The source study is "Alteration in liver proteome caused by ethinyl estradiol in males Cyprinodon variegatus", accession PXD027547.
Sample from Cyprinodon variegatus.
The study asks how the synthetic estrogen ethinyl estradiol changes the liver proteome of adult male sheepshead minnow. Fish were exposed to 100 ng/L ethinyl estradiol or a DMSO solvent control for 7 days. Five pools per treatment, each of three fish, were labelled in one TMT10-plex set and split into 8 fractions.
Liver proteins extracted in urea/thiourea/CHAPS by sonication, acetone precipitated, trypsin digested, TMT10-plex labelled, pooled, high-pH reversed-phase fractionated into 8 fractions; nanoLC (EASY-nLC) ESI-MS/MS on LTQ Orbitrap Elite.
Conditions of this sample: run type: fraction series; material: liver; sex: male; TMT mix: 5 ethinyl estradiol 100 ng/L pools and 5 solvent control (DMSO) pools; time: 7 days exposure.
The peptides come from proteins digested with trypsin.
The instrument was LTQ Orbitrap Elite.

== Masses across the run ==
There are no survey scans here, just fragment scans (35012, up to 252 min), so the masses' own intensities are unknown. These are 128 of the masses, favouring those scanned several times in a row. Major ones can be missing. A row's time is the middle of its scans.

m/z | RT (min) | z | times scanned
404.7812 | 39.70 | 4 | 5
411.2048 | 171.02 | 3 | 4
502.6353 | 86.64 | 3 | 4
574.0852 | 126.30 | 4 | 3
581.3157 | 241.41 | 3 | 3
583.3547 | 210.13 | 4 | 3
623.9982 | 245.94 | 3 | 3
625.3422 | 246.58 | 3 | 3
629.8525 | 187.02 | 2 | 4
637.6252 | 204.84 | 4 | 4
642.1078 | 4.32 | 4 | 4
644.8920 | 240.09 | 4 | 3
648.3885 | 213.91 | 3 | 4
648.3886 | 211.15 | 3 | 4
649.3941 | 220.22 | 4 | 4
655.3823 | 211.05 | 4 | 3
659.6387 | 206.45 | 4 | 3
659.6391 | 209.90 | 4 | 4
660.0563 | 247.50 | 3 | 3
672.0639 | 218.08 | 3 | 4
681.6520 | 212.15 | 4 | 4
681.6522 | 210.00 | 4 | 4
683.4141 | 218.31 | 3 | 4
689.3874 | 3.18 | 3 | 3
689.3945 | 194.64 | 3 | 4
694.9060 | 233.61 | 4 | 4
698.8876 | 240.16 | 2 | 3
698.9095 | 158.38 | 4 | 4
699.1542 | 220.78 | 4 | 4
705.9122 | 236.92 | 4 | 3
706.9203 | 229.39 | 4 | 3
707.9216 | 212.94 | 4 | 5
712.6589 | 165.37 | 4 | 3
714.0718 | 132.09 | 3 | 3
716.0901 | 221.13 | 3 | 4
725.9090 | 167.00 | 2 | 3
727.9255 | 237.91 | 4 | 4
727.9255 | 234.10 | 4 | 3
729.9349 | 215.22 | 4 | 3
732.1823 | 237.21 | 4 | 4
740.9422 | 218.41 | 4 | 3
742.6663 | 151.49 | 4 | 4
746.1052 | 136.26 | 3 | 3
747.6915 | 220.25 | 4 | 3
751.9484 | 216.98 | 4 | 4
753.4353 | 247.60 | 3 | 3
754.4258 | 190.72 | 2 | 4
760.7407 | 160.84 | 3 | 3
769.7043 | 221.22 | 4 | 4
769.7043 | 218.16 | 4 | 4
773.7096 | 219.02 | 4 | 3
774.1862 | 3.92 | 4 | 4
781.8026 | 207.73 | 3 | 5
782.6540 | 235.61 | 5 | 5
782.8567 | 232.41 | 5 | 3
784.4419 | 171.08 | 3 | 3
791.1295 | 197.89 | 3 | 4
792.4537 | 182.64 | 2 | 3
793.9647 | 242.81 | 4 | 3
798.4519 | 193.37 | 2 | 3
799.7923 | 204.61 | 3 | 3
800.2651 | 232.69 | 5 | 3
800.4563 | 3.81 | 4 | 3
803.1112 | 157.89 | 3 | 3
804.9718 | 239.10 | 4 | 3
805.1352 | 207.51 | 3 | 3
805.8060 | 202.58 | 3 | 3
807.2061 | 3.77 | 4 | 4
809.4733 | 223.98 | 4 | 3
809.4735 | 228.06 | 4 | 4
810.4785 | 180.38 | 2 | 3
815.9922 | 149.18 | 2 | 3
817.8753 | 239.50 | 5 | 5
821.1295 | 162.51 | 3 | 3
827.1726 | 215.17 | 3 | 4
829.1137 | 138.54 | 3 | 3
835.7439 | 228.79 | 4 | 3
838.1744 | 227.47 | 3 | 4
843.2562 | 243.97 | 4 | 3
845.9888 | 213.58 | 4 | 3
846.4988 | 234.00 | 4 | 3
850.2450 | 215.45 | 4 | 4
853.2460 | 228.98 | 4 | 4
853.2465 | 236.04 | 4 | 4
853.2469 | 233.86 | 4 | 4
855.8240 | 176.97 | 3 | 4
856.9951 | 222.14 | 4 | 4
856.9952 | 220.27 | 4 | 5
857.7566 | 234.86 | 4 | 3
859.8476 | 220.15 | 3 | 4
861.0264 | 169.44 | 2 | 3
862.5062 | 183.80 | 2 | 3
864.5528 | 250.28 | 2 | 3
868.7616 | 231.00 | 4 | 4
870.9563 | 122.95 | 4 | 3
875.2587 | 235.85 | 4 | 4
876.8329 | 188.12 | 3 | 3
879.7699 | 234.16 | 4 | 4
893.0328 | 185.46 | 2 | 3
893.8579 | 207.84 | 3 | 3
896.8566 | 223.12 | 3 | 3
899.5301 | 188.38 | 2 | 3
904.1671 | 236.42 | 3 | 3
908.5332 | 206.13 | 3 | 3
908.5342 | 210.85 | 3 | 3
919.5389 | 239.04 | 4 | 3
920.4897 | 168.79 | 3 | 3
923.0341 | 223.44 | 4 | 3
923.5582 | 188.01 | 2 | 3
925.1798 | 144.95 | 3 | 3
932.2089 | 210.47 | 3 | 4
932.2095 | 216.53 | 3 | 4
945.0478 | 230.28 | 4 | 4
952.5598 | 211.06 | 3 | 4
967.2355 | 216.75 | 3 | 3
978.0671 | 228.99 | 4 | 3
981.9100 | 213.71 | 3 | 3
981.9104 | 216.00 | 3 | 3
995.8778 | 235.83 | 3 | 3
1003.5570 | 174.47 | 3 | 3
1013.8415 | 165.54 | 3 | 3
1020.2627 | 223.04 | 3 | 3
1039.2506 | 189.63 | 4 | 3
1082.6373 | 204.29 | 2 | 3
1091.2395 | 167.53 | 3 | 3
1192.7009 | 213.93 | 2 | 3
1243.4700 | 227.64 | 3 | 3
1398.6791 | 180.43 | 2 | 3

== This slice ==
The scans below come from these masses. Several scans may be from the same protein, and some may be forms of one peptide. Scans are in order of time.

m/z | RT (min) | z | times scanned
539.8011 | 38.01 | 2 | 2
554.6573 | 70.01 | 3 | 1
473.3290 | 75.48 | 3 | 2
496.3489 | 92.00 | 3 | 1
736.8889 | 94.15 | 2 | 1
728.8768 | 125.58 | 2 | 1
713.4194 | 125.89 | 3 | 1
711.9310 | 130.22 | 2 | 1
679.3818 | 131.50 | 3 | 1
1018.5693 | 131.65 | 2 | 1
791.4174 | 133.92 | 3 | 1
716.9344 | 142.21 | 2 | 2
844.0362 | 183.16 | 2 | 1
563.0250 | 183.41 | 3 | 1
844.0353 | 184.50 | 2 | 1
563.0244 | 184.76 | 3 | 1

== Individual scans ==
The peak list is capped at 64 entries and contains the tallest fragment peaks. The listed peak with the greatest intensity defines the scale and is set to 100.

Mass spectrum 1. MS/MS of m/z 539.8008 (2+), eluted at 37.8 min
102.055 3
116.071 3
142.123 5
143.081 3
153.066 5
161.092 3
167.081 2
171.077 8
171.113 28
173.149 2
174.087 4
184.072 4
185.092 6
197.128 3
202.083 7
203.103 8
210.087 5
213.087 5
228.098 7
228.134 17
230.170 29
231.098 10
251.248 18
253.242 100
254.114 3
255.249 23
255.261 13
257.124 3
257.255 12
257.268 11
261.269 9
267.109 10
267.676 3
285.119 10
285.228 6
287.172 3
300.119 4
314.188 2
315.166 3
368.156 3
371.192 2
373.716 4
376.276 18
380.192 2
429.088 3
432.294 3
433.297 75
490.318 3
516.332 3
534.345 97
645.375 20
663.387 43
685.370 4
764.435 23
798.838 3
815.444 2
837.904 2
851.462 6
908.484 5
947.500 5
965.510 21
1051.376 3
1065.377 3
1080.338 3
Suggested sequence: IGGSTETGK[+229.1629]
Estimated confidence: 0.99
Source protein: Dolichyl-diphosphooligosaccharide--protein glycosyltransferase subunit STT3A (A0A3Q2CYJ2)
Matched peaks:
534.345 → y3+
433.297 → y2+
663.387 → y4+
230.170 → cleaved tag
171.113 → b2+
764.435 → y5+
965.510 → y8+
645.375 → y4-H2O+
376.276 → y1+
228.134 → b3+
231.098 → internal TE
203.103 → internal TE-CO
202.083 → internal GGS
851.462 → y6+
908.484 → y7+
213.087 → internal TE-H2O
947.500 → y8-H2O+
373.716 → y5-H2O++
184.072 → internal GGS-H2O
102.055 → Imm-E
516.332 → y3-H2O+
287.172 → a4+
315.166 → b4+

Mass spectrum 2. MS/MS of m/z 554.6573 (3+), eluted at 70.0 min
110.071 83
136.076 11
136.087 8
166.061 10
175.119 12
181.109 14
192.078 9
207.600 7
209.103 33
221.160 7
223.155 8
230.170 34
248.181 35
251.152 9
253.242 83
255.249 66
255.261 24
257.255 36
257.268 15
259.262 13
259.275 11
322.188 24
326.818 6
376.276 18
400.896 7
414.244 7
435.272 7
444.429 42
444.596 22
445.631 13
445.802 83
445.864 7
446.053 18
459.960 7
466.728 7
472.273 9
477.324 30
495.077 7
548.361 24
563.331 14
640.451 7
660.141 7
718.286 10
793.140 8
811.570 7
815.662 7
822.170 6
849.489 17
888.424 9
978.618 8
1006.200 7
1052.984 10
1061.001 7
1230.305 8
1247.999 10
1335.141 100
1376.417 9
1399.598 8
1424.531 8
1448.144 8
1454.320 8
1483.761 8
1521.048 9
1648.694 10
Suggested sequence: AHLLQHLDSVATK[+229.1629]
Estimated confidence: 0.99
Source protein: Alpha-2-macroglobulin-P-like (A0A3Q2EBV8)
Matched peaks:
110.071 → Imm-H
230.170 → cleaved tag
209.103 → b2+
477.324 → y2+
548.361 → y3+
322.188 → b3+
376.276 → y1+
849.489 → y6+
563.331 → b5+
181.109 → a2+
435.272 → b4+

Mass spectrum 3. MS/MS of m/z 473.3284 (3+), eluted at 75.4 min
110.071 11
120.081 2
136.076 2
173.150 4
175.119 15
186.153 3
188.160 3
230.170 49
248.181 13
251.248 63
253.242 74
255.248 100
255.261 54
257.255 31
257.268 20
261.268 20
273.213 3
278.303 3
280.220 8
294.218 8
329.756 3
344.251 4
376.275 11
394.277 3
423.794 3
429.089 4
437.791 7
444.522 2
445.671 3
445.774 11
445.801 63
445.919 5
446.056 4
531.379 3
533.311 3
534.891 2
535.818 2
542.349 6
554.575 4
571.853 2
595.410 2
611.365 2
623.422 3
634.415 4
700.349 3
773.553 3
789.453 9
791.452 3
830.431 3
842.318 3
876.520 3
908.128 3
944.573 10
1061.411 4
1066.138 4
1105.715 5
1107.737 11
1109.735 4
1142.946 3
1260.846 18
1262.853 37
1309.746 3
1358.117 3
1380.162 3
Suggested sequence: unassigned

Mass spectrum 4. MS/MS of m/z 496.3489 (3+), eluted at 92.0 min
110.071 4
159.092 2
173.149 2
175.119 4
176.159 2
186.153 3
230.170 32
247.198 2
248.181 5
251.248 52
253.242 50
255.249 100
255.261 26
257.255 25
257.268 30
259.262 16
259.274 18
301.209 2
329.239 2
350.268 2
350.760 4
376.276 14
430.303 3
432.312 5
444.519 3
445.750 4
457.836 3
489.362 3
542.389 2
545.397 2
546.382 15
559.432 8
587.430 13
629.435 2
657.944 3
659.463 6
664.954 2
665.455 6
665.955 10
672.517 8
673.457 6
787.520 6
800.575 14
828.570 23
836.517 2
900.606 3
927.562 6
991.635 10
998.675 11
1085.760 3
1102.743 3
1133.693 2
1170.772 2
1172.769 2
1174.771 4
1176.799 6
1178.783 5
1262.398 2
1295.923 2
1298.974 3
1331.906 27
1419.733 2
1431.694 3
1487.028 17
Suggested sequence: [+229.1629]-K[+229.1629]LQIGIK[+229.1629]
Estimated confidence: 0.99
Source protein: peptidylprolyl isomerase (A0A3Q2CXS1)
Matched peaks:
230.170 → cleaved tag
828.570 → b3+
1487.028 → p+
546.382 → y3+
376.276 → y1+
800.575 → a3+
587.430 → b1+
998.675 → b5+
559.432 → a1+
672.517 → a2+
787.520 → y5+
659.463 → y4+
350.760 → b2++
900.606 → y6+
489.362 → y2+

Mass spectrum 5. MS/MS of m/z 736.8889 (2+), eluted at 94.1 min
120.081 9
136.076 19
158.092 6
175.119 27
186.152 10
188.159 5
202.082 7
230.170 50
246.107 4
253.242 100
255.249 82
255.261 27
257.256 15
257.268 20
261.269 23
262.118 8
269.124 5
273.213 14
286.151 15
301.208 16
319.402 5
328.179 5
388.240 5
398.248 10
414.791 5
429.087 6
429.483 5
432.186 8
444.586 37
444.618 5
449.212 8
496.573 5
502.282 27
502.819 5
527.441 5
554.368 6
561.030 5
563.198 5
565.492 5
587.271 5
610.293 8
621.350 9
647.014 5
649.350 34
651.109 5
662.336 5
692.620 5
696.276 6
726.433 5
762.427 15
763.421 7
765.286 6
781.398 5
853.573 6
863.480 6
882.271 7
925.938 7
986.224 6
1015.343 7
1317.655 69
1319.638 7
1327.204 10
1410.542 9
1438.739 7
Suggested sequence: [+229.1629]-ASNFLTSGYQR
Estimated confidence: 0.99
Source protein: Alpha-2-macroglobulin-P-like (A0A3Q2EBV8)
Matched peaks:
230.170 → cleaved tag
649.350 → b4+
502.282 → b3+
175.119 → y1+
136.076 → Imm-Y
301.208 → b1+
286.151 → y2-NH3+
762.427 → b5+
273.213 → a1+
120.081 → Imm-F
610.293 → y5+
449.212 → y3-NH3+
158.092 → y1-NH3+
863.480 → b6+
388.240 → b2+
246.107 → internal TSG

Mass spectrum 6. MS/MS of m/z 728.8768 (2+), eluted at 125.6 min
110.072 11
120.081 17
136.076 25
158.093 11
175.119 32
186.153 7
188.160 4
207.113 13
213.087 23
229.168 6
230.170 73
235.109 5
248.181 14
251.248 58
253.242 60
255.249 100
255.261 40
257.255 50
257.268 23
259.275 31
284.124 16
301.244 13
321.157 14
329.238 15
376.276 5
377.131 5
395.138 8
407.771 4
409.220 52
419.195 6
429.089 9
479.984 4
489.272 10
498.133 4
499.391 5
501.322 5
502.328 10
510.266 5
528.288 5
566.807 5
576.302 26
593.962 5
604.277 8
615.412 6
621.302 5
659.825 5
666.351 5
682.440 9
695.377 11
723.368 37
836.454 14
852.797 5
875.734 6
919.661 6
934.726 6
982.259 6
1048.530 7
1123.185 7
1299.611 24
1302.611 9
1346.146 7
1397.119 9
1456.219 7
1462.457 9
Suggested sequence: [+229.1629]-VC[+57.0215]SFLPDAYR
Estimated confidence: 0.99
Source protein: Prosaposin (A0A3Q2CDA2)
Matched peaks:
230.170 → cleaved tag
409.220 → y3+
723.368 → b4+
175.119 → y1+
576.302 → b3+
136.076 → Imm-Y
120.081 → Imm-F
284.124 → internal PDA
329.238 → b1+
836.454 → b5+
321.157 → y2-NH3+
301.244 → a1+
695.377 → a4+
158.093 → y1-NH3+
489.272 → b2+
395.138 → internal C[+57.0215]SF
604.277 → y5-NH3+
1048.530 → b7+
621.302 → y5+
377.131 → internal C[+57.0215]SF-H2O

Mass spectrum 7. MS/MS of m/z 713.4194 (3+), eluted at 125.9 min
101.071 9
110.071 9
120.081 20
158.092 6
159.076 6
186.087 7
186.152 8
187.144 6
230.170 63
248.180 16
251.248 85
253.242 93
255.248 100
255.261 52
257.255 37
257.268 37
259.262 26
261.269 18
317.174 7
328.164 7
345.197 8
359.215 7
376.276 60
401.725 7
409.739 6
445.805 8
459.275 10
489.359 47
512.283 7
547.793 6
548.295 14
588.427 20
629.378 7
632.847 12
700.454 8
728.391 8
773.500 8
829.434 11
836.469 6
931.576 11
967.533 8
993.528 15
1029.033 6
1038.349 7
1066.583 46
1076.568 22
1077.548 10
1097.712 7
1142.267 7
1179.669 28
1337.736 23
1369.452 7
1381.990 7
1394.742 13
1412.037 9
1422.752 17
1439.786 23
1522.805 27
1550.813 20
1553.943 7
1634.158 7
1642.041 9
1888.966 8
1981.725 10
Suggested sequence: [+229.1629]-DRPFTFTLGTGQVIK[+229.1629]
Estimated confidence: 0.99
Source protein: peptidylprolyl isomerase (A0A3Q2CXS1)
Matched peaks:
230.170 → cleaved tag
376.276 → y1+
489.359 → y2+
1076.568 → b7-H2O+
120.081 → Imm-F
588.427 → y3+
1550.813 → b12+
1422.752 → b11+
993.528 → b6+
632.847 → b9++
829.434 → b5-NH3+
931.576 → y7+
1077.548 → b7-NH3+
101.071 → Imm-Q
773.500 → y5+
728.391 → b4-NH3+
345.197 → b1+
547.793 → b7++

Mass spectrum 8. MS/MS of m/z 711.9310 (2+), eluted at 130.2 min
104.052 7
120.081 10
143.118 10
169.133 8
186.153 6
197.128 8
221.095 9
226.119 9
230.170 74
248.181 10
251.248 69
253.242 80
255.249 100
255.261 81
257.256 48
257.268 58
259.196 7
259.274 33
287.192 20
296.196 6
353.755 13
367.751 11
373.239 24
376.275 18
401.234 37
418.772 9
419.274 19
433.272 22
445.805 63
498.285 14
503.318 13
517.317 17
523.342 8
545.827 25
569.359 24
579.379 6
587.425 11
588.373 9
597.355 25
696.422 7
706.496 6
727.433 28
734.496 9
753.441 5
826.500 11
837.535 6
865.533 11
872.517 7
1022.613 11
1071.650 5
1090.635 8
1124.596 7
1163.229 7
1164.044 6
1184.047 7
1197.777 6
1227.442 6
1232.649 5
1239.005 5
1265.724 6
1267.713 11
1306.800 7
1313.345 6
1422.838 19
Suggested sequence: [+229.1629]-GNPVVGFFK[+229.1629]
Estimated confidence: 0.99
Source protein: RUS family member 1 (A0A3Q2E273)
Matched peaks:
230.170 → cleaved tag
401.234 → b2+
727.433 → y4+
597.355 → b4+
373.239 → a2+
569.359 → a4+
287.192 → b1+
1422.838 → p+
376.275 → y1+
498.285 → b3+
1022.613 → y7+
826.500 → y5+
120.081 → Imm-F
523.342 → y2+
259.196 → a1+
696.422 → b5+
753.441 → b6+

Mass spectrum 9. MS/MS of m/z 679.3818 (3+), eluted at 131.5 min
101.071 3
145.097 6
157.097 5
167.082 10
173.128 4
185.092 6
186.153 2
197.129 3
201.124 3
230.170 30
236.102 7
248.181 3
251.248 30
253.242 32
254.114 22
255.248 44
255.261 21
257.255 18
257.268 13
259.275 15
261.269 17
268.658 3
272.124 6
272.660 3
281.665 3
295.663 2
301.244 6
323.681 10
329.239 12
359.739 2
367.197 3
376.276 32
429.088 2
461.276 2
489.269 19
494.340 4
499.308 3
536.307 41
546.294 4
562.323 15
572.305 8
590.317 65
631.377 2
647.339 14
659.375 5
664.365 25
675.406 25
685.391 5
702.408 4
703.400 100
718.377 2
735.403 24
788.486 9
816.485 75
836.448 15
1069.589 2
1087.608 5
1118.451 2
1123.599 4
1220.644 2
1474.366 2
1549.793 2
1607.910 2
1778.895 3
Suggested sequence: [+229.1629]-VC[+57.0215]TLLPSSLTAQC[+57.0215]K[+229.1629]
Estimated confidence: 0.99
Source protein: Prosaposin (A0A3Q2CDA2)
Matched peaks:
703.400 → b4+
816.485 → b5+
590.317 → b3+
536.307 → y2+
376.276 → y1+
230.170 → cleaved tag
664.365 → y3+
675.406 → a4+
735.403 → y4+
254.114 → internal PSS-H2O
489.269 → b2+
836.448 → y5+
562.323 → a3+
647.339 → y3-NH3+
329.239 → b1+
167.082 → internal PS-H2O
788.486 → a5+
572.305 → b3-H2O+
301.244 → a1+
272.124 → internal PSS
185.092 → internal PS
685.391 → b4-H2O+
1087.608 → b8+
157.097 → internal PS-CO
173.128 → internal SL-CO
1123.599 → y8+
201.124 → internal SL
268.658 → y2++
101.071 → Imm-Q
1220.644 → y9+
718.377 → y4-NH3+
1069.589 → b8-H2O+
461.276 → a2+

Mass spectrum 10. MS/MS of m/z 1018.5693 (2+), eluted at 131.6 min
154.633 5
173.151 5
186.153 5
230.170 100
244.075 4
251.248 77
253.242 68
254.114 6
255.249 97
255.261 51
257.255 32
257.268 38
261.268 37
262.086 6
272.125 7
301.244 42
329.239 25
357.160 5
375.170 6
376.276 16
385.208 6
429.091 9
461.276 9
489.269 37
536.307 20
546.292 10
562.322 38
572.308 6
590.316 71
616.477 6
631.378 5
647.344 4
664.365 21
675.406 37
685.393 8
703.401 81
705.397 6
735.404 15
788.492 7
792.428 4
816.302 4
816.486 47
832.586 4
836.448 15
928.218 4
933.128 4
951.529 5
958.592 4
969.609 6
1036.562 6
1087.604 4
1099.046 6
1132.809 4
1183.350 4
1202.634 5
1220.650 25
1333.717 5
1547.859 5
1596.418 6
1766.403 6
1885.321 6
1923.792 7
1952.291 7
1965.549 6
Same neutral mass as scan 9, in a different charge state and at about the same time. Shared peaks include scan 9's b5+, b8+, y1+, y2+, y3+, y4+, y5+ and y9+.
Suggested sequence: [+229.1629]-VC[+57.0215]TLLPSSLTAQC[+57.0215]K[+229.1629]
Estimated confidence: 0.99
Source protein: Prosaposin (A0A3Q2CDA2)
Matched peaks:
230.170 → cleaved tag
703.401 → b4+
590.316 → b3+
816.486 → b5+
301.244 → a1+
562.322 → a3+
489.269 → b2+
675.406 → a4+
1220.650 → y9+
329.239 → b1+
664.365 → y3+
536.307 → y2+
376.276 → y1+
735.404 → y4+
836.448 → y5+
461.276 → a2+
685.393 → b4-H2O+
272.125 → internal PSS
788.492 → a5+
385.208 → internal LPSS
254.114 → internal PSS-H2O
262.086 → internal C[+57.0215]T
1036.562 → y7+
572.308 → b3-H2O+
375.170 → internal C[+57.0215]TL
1547.859 → y12+
357.160 → internal C[+57.0215]TL-H2O
1202.634 → y9-H2O+
244.075 → internal C[+57.0215]T-H2O
1087.604 → b8+
647.344 → y3-NH3+

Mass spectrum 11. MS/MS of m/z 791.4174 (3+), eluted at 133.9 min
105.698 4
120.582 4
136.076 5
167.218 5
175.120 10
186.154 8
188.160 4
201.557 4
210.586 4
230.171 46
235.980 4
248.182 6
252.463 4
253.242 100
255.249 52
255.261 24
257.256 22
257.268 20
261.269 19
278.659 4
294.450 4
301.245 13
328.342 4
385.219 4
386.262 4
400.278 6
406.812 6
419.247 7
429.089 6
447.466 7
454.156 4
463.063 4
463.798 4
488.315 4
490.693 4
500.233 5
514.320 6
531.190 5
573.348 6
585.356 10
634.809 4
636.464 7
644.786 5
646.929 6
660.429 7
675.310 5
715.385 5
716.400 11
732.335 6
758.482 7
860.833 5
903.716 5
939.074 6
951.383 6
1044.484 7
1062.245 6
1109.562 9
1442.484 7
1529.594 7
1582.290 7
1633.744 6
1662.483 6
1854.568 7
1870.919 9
Suggested sequence: [+229.1629]-VGQAMASTEEK[+229.1629]AYEIMR
Estimated confidence: 0.90
Source protein: Dolichyl-diphosphooligosaccharide--protein glycosyltransferase subunit STT3A (A0A3Q2CYJ2)
Matched peaks:
230.171 → cleaved tag
301.245 → a1+
716.400 → b5+
585.356 → b4+
175.120 → y1+
419.247 → y3+
514.320 → b3+
136.076 → Imm-Y
386.262 → b2+

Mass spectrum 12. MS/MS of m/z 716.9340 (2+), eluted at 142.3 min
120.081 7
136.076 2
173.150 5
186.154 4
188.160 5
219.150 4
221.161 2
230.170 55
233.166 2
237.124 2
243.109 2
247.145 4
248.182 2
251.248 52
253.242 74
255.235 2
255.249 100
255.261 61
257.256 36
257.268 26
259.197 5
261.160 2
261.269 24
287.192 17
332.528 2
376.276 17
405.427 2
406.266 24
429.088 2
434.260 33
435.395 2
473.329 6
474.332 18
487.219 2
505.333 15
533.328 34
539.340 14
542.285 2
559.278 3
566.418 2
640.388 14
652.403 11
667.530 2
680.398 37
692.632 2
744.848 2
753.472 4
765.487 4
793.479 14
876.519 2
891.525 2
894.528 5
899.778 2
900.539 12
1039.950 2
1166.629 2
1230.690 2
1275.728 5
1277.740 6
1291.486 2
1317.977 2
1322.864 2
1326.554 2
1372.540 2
Suggested sequence: [+229.1629]-GFVFITYK[+229.1629]
Estimated confidence: 0.99
Source protein: Heterogeneous nuclear ribonucleoprotein A/B (A0A3Q2DCI7)
Matched peaks:
230.170 → cleaved tag
680.398 → b4+
533.328 → b3+
434.260 → b2+
406.266 → a2+
287.192 → b1+
376.276 → y1+
505.333 → a3+
539.340 → y2+
793.479 → b5+
640.388 → y3+
900.539 → y5+
652.403 → a4+
120.081 → Imm-F
259.197 → a1+
894.528 → b6+
753.472 → y4+
765.487 → a5+
876.519 → b6-H2O+
136.076 → Imm-Y

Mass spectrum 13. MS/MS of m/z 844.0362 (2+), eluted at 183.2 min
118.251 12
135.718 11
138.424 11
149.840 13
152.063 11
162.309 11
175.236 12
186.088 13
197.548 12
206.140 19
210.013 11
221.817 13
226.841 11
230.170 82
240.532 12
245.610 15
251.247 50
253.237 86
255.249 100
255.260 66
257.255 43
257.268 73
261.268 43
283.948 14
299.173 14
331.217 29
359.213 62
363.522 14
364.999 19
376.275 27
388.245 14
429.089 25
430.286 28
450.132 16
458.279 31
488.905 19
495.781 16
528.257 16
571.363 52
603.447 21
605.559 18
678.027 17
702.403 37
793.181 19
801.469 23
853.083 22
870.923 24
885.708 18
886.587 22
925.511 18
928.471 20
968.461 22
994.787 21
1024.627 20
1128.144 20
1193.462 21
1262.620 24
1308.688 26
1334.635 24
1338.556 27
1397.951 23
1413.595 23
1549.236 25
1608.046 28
Suggested sequence: [+229.1629]-EVLMVVGQLLK[+229.1629]
Estimated confidence: 0.98
Source protein: Prosaposin (A0A3Q2CDA2)
Matched peaks:
230.170 → cleaved tag
359.213 → b1+
571.363 → b3+
702.403 → b4+
458.279 → b2+
331.217 → a1+
430.286 → a2+
376.275 → y1+
801.469 → b5+
886.587 → y6+

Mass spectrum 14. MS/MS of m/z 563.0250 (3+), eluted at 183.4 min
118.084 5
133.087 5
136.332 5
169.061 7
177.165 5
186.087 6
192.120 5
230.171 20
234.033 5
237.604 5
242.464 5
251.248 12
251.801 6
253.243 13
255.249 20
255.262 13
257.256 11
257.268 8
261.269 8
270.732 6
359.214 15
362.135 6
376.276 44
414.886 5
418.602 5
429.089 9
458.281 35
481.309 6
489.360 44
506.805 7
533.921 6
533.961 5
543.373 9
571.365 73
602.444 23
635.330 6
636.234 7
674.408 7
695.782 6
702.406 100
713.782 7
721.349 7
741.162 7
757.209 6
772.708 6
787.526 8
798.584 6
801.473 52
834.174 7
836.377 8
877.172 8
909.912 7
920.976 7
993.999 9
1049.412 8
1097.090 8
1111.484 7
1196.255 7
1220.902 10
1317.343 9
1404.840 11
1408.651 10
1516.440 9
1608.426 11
Same neutral mass as scan 13, at another charge and at about the same time. The peaks in common include scan 13's b1+, b2+, b3+, b4+, b5+ and y1+.
Suggested sequence: [+229.1629]-EVLMVVGQLLK[+229.1629]
Estimated confidence: 0.99
Source protein: Prosaposin (A0A3Q2CDA2)
Matched peaks:
702.406 → b4+
571.365 → b3+
801.473 → b5+
489.360 → y2+
376.276 → y1+
458.281 → b2+
602.444 → y3+
230.171 → cleaved tag
359.214 → b1+
543.373 → a3+
787.526 → y5+
674.408 → a4+
186.087 → internal GQ

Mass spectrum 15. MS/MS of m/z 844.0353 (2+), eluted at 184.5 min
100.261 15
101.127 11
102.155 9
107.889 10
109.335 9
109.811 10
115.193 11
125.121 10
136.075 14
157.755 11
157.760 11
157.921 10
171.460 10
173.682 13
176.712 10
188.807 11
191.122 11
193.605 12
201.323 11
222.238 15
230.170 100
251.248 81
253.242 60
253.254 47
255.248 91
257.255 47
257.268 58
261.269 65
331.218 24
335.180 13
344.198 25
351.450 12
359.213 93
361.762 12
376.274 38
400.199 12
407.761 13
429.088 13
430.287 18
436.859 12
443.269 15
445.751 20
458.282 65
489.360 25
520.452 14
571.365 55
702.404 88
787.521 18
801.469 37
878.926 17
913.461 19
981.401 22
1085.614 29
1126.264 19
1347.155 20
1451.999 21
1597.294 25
The same precursor as scan 13. Recurring here: that scan's b1+, b2+, b3+, b4+, b5+ and y1+.
Suggested sequence: [+229.1629]-EVLMVVGQLLK[+229.1629]
Estimated confidence: 0.99
Source protein: Prosaposin (A0A3Q2CDA2)
Matched peaks:
230.170 → cleaved tag
359.213 → b1+
702.404 → b4+
458.282 → b2+
571.365 → b3+
376.274 → y1+
801.469 → b5+
1085.614 → b8+
344.198 → internal VLM
489.360 → y2+
331.218 → a1+
430.287 → a2+
787.521 → y5+
443.269 → internal VLMV

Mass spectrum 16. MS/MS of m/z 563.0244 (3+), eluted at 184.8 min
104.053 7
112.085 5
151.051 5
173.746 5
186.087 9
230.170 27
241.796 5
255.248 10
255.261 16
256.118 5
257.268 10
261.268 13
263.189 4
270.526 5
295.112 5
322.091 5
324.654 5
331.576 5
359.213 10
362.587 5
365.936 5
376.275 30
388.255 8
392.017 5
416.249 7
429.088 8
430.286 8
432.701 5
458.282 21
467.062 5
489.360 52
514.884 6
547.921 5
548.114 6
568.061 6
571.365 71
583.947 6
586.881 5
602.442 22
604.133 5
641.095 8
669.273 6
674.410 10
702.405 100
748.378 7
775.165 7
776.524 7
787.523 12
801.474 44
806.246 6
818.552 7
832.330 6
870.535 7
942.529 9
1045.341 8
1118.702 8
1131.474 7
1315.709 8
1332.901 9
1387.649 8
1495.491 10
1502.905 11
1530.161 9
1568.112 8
Same precursor as scan 14. Shared peaks include that scan's b2+, b3+, b4+, b5+, y1+, y2+, y3+ and y5+.
Suggested sequence: [+229.1629]-EVLMVVGQLLK[+229.1629]
Estimated confidence: 0.99
Source protein: Prosaposin (A0A3Q2CDA2)
Matched peaks:
702.405 → b4+
571.365 → b3+
489.360 → y2+
801.474 → b5+
376.275 → y1+
230.170 → cleaved tag
602.442 → y3+
458.282 → b2+
787.523 → y5+
359.213 → b1+
674.410 → a4+
186.087 → internal GQ
430.286 → a2+
104.053 → Imm-M

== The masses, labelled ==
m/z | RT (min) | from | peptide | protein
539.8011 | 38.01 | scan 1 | IGGSTETGK[+229.1629] | Dolichyl-diphosphooligosaccharide--protein glycosyltransferase subunit STT3A (A0A3Q2CYJ2)
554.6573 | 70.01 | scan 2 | AHLLQHLDSVATK[+229.1629] | Alpha-2-macroglobulin-P-like (A0A3Q2EBV8)
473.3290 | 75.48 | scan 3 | unassigned | -
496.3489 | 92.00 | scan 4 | [+229.1629]-K[+229.1629]LQIGIK[+229.1629] | peptidylprolyl isomerase (A0A3Q2CXS1)
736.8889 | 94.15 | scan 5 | [+229.1629]-ASNFLTSGYQR | Alpha-2-macroglobulin-P-like (A0A3Q2EBV8)
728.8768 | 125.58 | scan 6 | [+229.1629]-VC[+57.0215]SFLPDAYR | Prosaposin (A0A3Q2CDA2)
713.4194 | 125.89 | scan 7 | [+229.1629]-DRPFTFTLGTGQVIK[+229.1629] | peptidylprolyl isomerase (A0A3Q2CXS1)
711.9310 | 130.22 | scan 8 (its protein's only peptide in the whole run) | [+229.1629]-GNPVVGFFK[+229.1629] | RUS family member 1 (A0A3Q2E273) (rests on one peptide)
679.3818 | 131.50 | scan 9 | [+229.1629]-VC[+57.0215]TLLPSSLTAQC[+57.0215]K[+229.1629] | Prosaposin (A0A3Q2CDA2)
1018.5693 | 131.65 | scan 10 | [+229.1629]-VC[+57.0215]TLLPSSLTAQC[+57.0215]K[+229.1629] | Prosaposin (A0A3Q2CDA2)
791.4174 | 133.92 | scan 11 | [+229.1629]-VGQAMASTEEK[+229.1629]AYEIMR | Dolichyl-diphosphooligosaccharide--protein glycosyltransferase subunit STT3A (A0A3Q2CYJ2)
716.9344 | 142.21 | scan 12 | [+229.1629]-GFVFITYK[+229.1629] | Heterogeneous nuclear ribonucleoprotein A/B (A0A3Q2DCI7)
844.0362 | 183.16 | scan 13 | [+229.1629]-EVLMVVGQLLK[+229.1629] | Prosaposin (A0A3Q2CDA2)
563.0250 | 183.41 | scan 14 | [+229.1629]-EVLMVVGQLLK[+229.1629] | Prosaposin (A0A3Q2CDA2)
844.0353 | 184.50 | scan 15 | [+229.1629]-EVLMVVGQLLK[+229.1629] | Prosaposin (A0A3Q2CDA2)
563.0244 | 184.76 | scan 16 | [+229.1629]-EVLMVVGQLLK[+229.1629] | Prosaposin (A0A3Q2CDA2)

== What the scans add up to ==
- Scans 1 and 11: 2 peptides of Dolichyl-diphosphooligosaccharide--protein glycosyltransferase subunit STT3A (A0A3Q2CYJ2). These scans cover residues 555-571 and 602-610 of its 705 residues.
- Scans 2 and 5: 2 peptides of Alpha-2-macroglobulin-P-like (A0A3Q2EBV8). These scans cover residues 706-716 and 853-865 of its 935 residues.
- Scans 4 and 7: 2 peptides of peptidylprolyl isomerase (A0A3Q2CXS1). These scans cover residues 27-33 and 70-84 of its 135 residues.
- Scans 6, 9, 10, 13, 14, 15 and 16: 3 peptides of Prosaposin (A0A3Q2CDA2). These scans cover residues 66-76, 357-370 and 452-461 of its 537 residues.